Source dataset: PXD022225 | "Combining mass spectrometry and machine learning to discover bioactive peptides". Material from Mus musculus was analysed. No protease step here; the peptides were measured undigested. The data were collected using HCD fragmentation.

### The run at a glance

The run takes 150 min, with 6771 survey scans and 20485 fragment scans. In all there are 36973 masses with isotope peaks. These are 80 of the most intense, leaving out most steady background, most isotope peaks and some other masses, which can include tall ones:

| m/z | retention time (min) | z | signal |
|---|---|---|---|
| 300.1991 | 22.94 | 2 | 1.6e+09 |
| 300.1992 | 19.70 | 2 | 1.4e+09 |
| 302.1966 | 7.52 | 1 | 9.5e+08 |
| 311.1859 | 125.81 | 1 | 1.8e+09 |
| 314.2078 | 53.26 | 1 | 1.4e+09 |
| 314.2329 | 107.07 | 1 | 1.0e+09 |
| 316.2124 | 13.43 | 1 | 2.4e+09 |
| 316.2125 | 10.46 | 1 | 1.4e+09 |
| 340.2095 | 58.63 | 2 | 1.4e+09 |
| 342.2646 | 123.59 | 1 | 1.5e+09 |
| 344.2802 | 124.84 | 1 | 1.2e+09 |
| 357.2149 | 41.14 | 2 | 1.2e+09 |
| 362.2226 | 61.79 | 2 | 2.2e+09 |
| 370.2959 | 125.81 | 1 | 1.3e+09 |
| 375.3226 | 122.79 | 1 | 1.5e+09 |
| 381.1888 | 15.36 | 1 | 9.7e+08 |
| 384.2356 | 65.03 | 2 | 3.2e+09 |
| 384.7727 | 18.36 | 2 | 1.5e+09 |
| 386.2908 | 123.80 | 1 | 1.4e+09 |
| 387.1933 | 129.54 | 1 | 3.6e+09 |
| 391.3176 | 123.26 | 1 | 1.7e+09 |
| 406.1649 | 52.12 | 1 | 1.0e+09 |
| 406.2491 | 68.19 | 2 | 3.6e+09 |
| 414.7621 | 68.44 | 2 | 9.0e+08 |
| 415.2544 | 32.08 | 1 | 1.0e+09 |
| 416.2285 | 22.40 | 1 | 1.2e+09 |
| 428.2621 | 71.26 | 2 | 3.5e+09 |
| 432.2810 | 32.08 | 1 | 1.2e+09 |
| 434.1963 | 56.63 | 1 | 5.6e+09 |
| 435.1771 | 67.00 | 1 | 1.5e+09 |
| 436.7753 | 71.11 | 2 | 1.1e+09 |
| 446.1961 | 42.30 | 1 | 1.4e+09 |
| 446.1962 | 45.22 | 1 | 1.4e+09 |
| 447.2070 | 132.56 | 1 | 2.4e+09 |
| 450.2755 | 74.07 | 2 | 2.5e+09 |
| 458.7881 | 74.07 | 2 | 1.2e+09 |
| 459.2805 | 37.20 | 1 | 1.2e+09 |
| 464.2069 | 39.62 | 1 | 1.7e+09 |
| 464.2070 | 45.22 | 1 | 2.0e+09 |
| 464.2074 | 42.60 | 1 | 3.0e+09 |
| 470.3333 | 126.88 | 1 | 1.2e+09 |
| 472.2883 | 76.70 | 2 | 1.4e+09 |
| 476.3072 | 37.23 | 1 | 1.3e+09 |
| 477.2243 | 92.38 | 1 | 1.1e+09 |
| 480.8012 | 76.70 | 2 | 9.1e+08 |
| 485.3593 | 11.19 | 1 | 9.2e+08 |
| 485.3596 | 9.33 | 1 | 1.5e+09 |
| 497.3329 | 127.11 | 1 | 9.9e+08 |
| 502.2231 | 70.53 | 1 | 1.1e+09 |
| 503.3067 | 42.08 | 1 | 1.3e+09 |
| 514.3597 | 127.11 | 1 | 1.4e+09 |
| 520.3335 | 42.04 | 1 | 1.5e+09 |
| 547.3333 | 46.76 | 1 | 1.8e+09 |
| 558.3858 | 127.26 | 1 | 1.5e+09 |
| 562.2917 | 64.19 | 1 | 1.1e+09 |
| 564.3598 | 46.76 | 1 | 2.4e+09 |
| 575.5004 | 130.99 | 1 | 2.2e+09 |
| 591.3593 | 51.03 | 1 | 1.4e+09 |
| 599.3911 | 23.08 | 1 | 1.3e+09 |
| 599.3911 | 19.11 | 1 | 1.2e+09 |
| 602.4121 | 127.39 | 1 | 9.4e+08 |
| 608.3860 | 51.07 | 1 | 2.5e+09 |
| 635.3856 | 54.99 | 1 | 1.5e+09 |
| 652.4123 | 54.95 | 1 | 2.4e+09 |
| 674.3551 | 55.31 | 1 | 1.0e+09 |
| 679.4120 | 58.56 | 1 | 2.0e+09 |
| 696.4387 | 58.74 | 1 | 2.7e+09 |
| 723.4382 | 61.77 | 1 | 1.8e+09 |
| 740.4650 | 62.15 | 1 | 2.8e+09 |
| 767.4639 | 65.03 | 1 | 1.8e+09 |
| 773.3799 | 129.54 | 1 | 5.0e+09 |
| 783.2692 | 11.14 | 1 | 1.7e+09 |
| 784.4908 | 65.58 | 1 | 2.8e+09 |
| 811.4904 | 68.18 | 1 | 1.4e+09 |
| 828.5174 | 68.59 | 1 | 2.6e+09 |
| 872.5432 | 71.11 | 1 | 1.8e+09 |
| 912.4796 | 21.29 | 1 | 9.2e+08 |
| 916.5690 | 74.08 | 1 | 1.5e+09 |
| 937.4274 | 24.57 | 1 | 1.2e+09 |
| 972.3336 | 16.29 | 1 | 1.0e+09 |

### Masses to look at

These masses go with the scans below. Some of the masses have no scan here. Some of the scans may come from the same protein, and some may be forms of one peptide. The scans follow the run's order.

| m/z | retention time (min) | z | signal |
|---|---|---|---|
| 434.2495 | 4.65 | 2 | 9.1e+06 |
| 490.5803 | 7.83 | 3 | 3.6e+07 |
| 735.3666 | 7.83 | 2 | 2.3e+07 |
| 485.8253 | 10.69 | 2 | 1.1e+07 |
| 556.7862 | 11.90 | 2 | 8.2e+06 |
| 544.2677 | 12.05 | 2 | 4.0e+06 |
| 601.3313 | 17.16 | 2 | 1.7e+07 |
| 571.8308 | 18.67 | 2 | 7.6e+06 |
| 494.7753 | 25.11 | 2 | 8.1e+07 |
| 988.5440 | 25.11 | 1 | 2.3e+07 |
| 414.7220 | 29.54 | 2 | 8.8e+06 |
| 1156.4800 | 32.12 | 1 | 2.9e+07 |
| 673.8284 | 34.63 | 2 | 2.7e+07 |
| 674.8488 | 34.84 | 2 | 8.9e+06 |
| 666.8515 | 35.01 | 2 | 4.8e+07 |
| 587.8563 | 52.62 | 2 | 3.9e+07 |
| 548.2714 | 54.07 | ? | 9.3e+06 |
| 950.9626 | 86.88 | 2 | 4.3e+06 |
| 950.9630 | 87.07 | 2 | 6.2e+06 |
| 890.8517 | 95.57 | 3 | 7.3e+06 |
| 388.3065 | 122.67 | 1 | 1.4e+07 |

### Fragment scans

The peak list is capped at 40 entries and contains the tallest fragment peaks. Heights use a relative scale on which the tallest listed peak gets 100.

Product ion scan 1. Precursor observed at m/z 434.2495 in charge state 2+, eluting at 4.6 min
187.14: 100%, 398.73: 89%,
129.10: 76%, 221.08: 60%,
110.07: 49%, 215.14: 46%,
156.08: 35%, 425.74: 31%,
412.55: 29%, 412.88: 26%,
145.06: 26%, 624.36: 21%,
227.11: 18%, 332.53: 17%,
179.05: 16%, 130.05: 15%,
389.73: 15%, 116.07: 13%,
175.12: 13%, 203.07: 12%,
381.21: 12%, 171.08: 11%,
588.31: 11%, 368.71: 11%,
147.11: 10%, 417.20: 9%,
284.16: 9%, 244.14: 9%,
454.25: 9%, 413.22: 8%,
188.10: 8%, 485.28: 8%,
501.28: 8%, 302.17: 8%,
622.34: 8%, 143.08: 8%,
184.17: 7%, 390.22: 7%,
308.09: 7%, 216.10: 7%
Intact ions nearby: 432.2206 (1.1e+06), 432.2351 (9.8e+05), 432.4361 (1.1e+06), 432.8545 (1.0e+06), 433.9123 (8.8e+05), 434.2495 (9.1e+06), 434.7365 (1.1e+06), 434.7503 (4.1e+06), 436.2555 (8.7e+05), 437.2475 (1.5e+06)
Annotation:
  110.07 imm H
  425.74 p-NH3++
  624.36 y6
  227.11 b2-NH3
  389.73 b7++
  381.21 b7-NH3++
  244.14 b2
  454.25 y4
  485.28 b5
  622.34 b6
Ranking:
- SRGLAHRA, high

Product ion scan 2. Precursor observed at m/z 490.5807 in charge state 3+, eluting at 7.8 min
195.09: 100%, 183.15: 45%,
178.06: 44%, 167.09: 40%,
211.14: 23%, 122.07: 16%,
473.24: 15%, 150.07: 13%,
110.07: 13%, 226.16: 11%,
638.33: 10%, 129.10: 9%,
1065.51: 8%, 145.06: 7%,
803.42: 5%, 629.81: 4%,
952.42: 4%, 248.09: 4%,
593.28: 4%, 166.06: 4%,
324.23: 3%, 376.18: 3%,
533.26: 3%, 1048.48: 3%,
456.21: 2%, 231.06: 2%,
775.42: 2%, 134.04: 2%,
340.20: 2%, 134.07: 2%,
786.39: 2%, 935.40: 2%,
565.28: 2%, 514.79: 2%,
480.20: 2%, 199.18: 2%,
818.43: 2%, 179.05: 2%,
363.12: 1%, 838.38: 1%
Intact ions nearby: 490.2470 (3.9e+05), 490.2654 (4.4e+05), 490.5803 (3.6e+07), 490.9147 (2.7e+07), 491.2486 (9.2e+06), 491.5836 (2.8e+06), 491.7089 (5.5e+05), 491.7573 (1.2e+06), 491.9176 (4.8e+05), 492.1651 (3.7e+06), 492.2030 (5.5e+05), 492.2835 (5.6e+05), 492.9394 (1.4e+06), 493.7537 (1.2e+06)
Annotation:
  195.09 b2
  183.15 int. PI-CO
  167.09 a2
  211.14 int. PI
  473.24 y4
  110.07 imm H
  226.16 int. PK
  638.33 y11++
  1065.51 y9
  629.81 y11-NH3++
  952.42 y8
  248.09 y2
  324.23 int. PIL
  376.18 y3
  533.26 y9++
  1048.48 y9-NH3
  456.21 y4-NH3
  231.06 y2-NH3
  134.04 y1
  340.20 int. PKN
  935.40 y8-NH3
  480.20 int. NNNH
  838.38 y7
Ranking:
- GHPILNNNHPKND, high

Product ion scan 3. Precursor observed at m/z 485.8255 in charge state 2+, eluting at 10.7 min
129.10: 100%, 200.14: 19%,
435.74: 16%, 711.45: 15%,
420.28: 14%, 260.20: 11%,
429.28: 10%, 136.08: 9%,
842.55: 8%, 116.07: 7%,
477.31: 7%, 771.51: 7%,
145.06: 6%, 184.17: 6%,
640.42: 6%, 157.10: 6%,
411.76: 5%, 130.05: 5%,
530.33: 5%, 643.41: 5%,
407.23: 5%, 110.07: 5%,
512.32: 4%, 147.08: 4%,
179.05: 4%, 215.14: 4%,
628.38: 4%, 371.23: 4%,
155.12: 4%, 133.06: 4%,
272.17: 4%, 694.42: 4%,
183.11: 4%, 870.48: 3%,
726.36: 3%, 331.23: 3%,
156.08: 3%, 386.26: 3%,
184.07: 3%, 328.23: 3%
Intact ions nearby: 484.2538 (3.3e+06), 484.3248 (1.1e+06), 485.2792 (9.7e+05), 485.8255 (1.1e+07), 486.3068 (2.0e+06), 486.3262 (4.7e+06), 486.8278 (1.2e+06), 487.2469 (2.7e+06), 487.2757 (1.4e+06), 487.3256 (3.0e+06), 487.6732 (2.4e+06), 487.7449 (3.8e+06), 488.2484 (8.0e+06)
Annotation:
  200.14 b2
  711.45 b7
  420.28 b8++
  260.20 y2
  842.55 y8
  477.31 p-NH3++
  771.51 y7
  640.42 b6
  411.76 b8-NH3++
  530.33 y5
  643.41 y6
  694.42 b7-NH3
  183.11 b2-NH3
  331.23 y3
  386.26 y7++
  328.23 b3
Ranking:
- KAKLAQAKL, high

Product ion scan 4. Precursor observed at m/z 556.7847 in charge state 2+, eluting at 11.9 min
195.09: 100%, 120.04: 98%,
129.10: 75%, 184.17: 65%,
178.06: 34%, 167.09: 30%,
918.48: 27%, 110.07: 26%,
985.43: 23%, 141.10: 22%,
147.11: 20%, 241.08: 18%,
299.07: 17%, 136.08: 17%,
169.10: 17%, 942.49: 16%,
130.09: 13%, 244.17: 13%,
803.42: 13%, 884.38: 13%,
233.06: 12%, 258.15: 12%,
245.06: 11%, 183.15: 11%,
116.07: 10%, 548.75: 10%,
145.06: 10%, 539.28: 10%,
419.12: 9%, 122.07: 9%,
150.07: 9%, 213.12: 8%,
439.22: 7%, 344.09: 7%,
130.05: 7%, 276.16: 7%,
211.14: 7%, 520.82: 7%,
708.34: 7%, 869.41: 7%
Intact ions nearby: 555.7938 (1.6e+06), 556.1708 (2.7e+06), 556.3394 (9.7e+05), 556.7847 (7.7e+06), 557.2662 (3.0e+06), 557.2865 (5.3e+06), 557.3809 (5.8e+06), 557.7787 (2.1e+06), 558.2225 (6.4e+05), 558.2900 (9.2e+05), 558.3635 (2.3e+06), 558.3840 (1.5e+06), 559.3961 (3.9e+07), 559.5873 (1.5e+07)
Against scan 2, the neutral mass is about 357.17 Da lighter. Recurring here: scan 2's b2. Moved by the same mass: scan 2's y4 to 116.07 (y1 here), y9 to 708.34 (y6 here).
Annotation:
  195.09 b2
  167.09 a2
  918.48 y8
  110.07 imm H
  116.07 y1
  708.34 y6
Ranking:
- GHPILNNNHP, fairly high

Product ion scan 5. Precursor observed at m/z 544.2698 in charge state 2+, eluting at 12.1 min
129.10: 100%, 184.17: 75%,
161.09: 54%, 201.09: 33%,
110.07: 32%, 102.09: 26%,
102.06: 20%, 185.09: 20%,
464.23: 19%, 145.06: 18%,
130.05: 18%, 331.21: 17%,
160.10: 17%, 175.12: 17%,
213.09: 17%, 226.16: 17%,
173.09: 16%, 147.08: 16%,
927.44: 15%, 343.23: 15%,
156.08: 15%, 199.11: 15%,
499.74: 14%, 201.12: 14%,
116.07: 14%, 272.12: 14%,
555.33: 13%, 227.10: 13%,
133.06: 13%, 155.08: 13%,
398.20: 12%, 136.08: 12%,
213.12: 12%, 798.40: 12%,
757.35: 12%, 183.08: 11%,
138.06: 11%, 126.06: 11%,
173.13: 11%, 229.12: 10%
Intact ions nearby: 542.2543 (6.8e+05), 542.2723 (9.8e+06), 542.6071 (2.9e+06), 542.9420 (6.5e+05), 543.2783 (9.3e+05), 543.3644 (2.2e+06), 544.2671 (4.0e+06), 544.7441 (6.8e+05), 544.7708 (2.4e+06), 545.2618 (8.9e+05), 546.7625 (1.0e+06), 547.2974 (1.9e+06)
Annotation:
  161.09 y2
  102.06 imm E
  185.09 a2
  464.23 b9++
  213.09 b2
  927.44 b9
  499.74 b10++
  272.12 y3-H2O
  398.20 b4
  798.40 b8
Ranking:
- PDGKTVEAEAA, high

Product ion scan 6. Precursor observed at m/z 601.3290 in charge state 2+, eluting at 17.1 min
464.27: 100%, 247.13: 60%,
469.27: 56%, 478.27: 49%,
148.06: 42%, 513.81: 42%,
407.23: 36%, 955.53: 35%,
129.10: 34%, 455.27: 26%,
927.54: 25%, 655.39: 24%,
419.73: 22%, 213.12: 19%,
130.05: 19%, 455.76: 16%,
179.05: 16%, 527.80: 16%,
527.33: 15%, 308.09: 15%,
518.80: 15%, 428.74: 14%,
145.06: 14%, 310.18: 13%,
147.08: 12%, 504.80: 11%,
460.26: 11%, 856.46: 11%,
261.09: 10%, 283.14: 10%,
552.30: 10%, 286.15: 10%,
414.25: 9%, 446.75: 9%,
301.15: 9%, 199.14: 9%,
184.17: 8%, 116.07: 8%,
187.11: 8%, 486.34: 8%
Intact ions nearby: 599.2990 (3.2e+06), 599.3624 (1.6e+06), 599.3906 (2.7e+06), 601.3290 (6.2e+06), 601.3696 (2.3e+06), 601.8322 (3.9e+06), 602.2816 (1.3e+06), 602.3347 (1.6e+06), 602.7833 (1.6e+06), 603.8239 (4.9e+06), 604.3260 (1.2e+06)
Annotation:
  247.13 y2
  469.27 b9-H2O++
  478.27 b9++
  148.06 y1
  955.53 b9
  927.54 a9
  655.39 b5
  419.73 b8-H2O++
  130.05 b1
  527.80 b10++
  527.33 b4
  518.80 b10-H2O++
  428.74 b8++
  145.06 int. GS
  856.46 b8
  286.15 b2
  414.25 b3
  301.15 int. GGSV
  199.14 int. VV
  187.11 int. SV
Ranking:
- [+42.0106]-SRKIQGGSVVE, high

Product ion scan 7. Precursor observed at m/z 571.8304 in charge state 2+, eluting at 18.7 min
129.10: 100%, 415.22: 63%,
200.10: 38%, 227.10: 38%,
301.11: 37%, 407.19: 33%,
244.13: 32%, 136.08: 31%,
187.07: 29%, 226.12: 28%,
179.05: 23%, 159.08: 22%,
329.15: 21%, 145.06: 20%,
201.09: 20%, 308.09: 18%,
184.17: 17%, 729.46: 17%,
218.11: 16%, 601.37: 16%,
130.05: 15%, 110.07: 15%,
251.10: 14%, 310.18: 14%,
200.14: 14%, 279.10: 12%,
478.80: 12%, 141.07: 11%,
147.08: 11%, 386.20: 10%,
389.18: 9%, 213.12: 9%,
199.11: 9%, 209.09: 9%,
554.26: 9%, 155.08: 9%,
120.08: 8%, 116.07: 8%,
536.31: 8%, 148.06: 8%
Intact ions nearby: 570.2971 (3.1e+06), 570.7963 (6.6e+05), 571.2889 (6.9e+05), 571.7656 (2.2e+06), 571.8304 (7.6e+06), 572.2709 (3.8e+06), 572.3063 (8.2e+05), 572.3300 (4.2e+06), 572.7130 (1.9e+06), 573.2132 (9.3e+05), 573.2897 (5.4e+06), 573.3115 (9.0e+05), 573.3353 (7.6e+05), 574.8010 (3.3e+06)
Annotation:
  200.10 y2-H2O
  301.11 b3
  187.07 b2
  159.08 a2
  201.09 y2-NH3
  729.46 y7
  218.11 y2
  601.37 y6
  478.80 y9++
Ranking:
- GENLKAKLAQA, high

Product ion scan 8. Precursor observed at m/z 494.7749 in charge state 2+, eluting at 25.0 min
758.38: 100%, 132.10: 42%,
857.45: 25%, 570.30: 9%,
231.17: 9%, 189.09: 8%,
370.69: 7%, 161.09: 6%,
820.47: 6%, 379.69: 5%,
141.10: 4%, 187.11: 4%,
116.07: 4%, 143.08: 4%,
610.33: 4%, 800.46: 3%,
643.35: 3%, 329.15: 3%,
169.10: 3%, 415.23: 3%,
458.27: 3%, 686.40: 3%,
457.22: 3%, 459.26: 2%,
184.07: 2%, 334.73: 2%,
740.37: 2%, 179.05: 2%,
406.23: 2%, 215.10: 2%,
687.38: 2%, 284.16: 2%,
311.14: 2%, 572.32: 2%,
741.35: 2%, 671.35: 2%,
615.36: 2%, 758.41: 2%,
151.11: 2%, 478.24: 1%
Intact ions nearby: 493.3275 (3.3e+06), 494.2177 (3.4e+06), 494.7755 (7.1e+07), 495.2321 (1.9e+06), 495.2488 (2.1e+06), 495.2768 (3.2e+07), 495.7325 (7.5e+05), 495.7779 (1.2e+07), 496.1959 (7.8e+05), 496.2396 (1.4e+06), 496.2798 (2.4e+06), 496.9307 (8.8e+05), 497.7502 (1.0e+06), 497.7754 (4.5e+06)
Annotation:
  758.38 b7
  132.10 y1
  857.45 b8
  231.17 y2
  189.09 b2
  370.69 b7-H2O++
  161.09 a2
  379.69 b7++
  187.11 int. DV-CO
  800.46 y7
  643.35 b6
  458.27 b4
  457.22 int. RNAD
  740.37 b7-H2O
  215.10 int. DV
  687.38 y6
  284.16 b3-H2O
  572.32 b5
  741.35 b7-NH3
  615.36 a6
Ranking:
- STIRNADVI, high

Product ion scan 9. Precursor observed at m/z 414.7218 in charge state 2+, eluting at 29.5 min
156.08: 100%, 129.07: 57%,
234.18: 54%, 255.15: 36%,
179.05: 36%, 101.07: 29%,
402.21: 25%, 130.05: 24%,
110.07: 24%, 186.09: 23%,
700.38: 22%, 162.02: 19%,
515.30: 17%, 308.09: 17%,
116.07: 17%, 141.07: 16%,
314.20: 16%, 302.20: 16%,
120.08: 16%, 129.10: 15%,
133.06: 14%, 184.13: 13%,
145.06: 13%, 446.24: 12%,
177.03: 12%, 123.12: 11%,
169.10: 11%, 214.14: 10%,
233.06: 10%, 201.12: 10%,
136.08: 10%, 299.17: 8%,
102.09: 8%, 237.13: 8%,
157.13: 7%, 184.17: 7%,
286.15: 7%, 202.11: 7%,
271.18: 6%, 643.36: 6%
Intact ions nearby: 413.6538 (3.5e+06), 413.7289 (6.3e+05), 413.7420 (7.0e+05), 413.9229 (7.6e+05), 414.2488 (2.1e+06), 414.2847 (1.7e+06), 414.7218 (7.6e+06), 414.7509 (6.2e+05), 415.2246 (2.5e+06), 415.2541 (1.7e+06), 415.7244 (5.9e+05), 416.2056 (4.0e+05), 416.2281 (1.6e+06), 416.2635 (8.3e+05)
Annotation:
  156.08 y1
  129.07 b2
  255.15 y2
  101.07 a2
  402.21 y3
  110.07 imm H
  186.09 b3
  700.38 y7
  515.30 y4
  120.08 imm F
  299.17 int. GGAL
  237.13 y2-H2O
  643.36 y6
Ranking:
- GAGGALFVH, high

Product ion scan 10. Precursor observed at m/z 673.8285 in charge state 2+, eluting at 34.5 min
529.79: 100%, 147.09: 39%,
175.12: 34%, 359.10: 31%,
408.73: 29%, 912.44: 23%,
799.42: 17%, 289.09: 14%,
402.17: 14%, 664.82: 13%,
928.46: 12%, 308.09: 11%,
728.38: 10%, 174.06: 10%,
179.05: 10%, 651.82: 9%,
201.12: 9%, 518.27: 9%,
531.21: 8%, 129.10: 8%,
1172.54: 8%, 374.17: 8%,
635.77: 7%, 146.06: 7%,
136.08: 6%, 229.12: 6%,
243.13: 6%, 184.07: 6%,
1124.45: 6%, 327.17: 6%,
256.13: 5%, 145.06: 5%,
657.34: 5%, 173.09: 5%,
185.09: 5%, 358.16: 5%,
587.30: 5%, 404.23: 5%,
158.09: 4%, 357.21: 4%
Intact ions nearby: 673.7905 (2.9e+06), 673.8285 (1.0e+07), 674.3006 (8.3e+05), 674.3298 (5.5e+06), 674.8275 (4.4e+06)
Annotation:
  529.79 y10++
  175.12 y1
  408.73 y8++
  799.42 y8-NH3
  289.09 b2
  402.17 b3
  664.82 p-H2O++
  928.46 y9-NH3
  728.38 y7-NH3
  174.06 b1
  201.12 int. DL-CO
  518.27 y5
  531.21 b4
  1172.54 b11
  374.17 a3
  146.06 a1
  229.12 int. DL
  243.13 int. LE
  657.34 y6-NH3
  173.09 int. TA
  358.16 int. DLE
  587.30 y11++
  404.23 y4
  158.09 y1-NH3
Ranking:
- [+42.0106]-MDLEAARNGTAR, high

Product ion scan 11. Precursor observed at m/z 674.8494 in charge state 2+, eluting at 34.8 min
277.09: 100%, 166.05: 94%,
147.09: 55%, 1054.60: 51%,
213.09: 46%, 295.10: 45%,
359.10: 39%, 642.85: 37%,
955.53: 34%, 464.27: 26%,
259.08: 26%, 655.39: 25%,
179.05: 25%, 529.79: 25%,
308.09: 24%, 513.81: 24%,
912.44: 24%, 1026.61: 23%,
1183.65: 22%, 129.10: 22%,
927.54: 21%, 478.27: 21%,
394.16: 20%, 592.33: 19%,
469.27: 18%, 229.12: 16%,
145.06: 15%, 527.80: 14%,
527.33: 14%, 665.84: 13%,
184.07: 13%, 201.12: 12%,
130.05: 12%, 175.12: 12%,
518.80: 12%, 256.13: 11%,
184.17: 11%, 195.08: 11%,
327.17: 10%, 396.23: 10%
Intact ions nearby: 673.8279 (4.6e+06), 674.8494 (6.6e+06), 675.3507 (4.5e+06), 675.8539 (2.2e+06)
Relative to scan 6, this peptide measures about 147.04 Da heavier. Shared peaks include that scan's b1, b4, b5, b9, b9++ and b10++. Moved by the same mass: scan 6's y1 to 295.10 (y2 here), y2 to 394.16 (y3 here).
Annotation:
  277.09 y2-H2O
  166.05 y1
  1054.60 b10
  295.10 y2
  642.85 p-CH4SO++
  955.53 b9
  655.39 b5
  1026.61 a10
  1183.65 b11
  927.54 a9
  478.27 b9++
  394.16 y3
  592.33 b11++
  469.27 b9-H2O++
  229.12 int. VE
  145.06 int. GS
  527.80 b10++
  527.33 b4
  665.84 p-H2O++
  201.12 int. VE-CO
  130.05 b1
  518.80 b10-H2O++
Ranking:
- [+42.0106]-SRKIQGGSVVEM[+15.9949], high

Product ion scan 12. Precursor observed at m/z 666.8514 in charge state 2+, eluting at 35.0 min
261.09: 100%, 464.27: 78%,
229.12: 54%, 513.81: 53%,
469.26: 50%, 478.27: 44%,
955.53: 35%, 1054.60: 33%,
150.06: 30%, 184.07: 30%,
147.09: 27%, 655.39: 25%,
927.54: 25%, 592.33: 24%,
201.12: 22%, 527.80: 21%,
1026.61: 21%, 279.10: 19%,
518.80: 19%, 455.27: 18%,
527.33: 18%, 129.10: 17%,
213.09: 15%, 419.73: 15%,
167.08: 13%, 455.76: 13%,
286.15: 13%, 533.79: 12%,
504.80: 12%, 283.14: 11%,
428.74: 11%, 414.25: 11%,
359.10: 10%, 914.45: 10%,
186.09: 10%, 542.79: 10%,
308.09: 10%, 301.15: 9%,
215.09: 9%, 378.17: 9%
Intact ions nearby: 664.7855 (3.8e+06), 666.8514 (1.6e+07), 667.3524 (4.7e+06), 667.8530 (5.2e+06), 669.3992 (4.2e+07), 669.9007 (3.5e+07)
Compared with scan 11, the neutral mass is about 16.00 Da lighter. The peaks in common include scan 11's b4, b5, b9, b9++, b10, b10++ and b11++. Moved by the same mass: that scan's y1 to 150.06, y2 to 279.10, y3 to 378.17.
Annotation:
  261.09 y2-H2O
  229.12 int. VE
  469.26 b9-H2O++
  478.27 b9++
  955.53 b9
  1054.60 b10
  150.06 y1
  655.39 b5
  927.54 a9
  592.33 b11++
  201.12 int. VE-CO
  527.80 b10++
  1026.61 a10
  279.10 y2
  518.80 b10-H2O++
  527.33 b4
  419.73 b8-H2O++
  286.15 b2
  428.74 b8++
  414.25 b3
  186.09 int. QG
  301.15 int. GGSV
  378.17 y3
Ranking:
- [+42.0106]-SRKIQGGSVVEM, high

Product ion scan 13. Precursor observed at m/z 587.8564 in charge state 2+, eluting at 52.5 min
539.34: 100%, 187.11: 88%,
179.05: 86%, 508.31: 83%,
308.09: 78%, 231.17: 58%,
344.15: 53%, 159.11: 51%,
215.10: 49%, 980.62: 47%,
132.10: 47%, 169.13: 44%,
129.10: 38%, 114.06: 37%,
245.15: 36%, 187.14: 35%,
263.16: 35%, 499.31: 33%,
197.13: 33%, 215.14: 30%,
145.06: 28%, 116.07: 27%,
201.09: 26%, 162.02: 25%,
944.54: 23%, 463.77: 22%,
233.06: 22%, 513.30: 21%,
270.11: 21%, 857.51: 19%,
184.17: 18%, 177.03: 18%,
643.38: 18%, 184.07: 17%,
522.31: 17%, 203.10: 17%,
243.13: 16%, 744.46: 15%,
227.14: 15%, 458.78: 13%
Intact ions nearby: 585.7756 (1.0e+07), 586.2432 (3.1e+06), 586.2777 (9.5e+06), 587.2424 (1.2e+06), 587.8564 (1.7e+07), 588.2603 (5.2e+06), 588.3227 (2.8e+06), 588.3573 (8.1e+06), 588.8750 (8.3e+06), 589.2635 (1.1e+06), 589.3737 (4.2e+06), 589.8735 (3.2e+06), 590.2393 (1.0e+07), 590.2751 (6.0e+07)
Annotation:
  231.17 y2
  132.10 y1
  114.06 b1
  201.09 b2
  944.54 b9
  463.77 b9-H2O++
  513.30 b10-H2O++
  270.11 b3-H2O
  857.51 b8
  643.38 b6
  522.31 b10++
Ranking:
- [+42.0106]-ASSKKVTLSVL, high

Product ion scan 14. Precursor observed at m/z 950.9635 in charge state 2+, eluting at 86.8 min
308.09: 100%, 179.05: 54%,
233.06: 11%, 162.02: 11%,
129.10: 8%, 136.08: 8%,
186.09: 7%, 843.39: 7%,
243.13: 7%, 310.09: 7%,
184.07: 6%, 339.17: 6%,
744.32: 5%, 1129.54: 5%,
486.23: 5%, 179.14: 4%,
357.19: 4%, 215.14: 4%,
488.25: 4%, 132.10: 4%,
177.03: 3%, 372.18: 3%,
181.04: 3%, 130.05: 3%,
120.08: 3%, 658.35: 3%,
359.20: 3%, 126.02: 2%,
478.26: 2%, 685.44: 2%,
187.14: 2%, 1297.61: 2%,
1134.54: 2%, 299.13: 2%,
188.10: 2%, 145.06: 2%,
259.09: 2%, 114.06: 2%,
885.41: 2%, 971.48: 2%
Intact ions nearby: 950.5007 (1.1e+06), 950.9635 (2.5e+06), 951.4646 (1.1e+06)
Annotation:
  136.08 imm Y
  843.39 b8
  243.13 y2-H2O
  744.32 b7
  132.10 y1
  372.18 y3-H2O
  1297.61 b11
  1134.54 b10
  299.13 b3
  114.06 b1
  885.41 b15++
  971.48 b9
Ranking:
- [+42.0106]-AGQSDKDVKYYTLEEI, fairly high

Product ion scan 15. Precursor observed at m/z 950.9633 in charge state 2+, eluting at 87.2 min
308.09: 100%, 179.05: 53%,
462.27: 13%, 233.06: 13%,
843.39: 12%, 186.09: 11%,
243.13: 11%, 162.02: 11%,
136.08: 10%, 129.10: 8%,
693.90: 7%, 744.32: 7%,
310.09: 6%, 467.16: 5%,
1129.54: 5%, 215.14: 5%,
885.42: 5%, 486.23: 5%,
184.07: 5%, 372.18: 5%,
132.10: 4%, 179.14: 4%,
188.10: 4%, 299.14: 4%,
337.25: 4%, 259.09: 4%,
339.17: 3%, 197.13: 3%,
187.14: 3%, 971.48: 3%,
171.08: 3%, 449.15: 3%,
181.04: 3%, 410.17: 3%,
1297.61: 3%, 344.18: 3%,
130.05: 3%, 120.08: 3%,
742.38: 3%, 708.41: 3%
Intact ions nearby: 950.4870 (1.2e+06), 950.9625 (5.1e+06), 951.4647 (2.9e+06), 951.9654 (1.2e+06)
The same precursor as scan 14 and at about the same time. Recurring here: scan 14's b3, b7, b8, b9, b11, b15++ and y1.
Annotation:
  843.39 b8
  243.13 y2-H2O
  136.08 imm Y
  744.32 b7
  885.42 b15++
  372.18 y3-H2O
  132.10 y1
  299.14 b3
  971.48 b9
  171.08 b2
  1297.61 b11
Ranking:
- [+42.0106]-AGQSDKDVKYYTLEEI, fairly high

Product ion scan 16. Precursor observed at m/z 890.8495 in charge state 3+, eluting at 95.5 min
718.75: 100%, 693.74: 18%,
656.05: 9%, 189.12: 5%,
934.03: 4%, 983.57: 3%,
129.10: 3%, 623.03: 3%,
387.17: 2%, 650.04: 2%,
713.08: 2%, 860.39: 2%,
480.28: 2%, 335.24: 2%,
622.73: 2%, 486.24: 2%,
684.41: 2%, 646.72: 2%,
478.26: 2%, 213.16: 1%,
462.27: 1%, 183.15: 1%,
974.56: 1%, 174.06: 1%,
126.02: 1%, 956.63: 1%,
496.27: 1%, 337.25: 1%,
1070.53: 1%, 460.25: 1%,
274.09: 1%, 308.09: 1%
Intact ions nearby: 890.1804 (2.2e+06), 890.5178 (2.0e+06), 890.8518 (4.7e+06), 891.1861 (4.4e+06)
Annotation: -
Ranking: none found

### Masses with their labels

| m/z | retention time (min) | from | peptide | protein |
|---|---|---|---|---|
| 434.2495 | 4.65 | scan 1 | SRGLAHRA | Idh1 |
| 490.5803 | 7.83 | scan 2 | GHPILNNNHPKND | Cers2 |
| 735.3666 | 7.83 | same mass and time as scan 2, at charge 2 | GHPILNNNHPKND | Cers2 |
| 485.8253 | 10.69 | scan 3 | KAKLAQAKL | Idh1 |
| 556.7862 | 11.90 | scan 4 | GHPILNNNHP | Cers2 |
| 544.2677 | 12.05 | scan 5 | PDGKTVEAEAA | Idh1 |
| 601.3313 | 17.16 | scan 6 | [+42.0106]-SRKIQGGSVVE | Idh1 |
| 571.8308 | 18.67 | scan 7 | GENLKAKLAQA | Idh1 |
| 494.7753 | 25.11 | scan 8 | STIRNADVI | Abcb4 |
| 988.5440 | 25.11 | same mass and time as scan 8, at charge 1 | STIRNADVI | Abcb4 |
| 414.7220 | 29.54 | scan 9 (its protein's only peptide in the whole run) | GAGGALFVH | Ndufv2 (rests on one peptide) |
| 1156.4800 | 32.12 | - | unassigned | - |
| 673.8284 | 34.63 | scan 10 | [+42.0106]-MDLEAARNGTAR | Abcb4 |
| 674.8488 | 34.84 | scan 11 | [+42.0106]-SRKIQGGSVVEM[+15.9949] | Idh1 |
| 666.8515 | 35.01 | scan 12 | [+42.0106]-SRKIQGGSVVEM | Idh1 |
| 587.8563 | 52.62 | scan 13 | [+42.0106]-ASSKKVTLSVL | Pir |
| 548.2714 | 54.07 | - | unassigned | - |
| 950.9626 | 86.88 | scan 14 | [+42.0106]-AGQSDKDVKYYTLEEI | Cyb5a |
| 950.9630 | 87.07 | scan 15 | [+42.0106]-AGQSDKDVKYYTLEEI | Cyb5a |
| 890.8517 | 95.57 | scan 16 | unassigned | - |
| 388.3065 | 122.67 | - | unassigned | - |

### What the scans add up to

- Scans 1, 3, 5, 6, 7, 11 and 12: 6 peptides of Isocitrate dehydrogenase [NADP] cytoplasmic (Idh1, O88844). These scans cover residues 2-13, 298-308, 337-344 and 402-414 of its 414 residues.
- Scans 2 and 4: 2 peptides of Ceramide synthase 2 (Cers2, Q924Z4). These scans cover residues 368-380 of its 380 residues.
- Scans 8 and 10: 2 peptides of Phosphatidylcholine translocator ABCB4 (Abcb4, P21440). These scans cover residues 1-12 and 589-597 of its 1276 residues.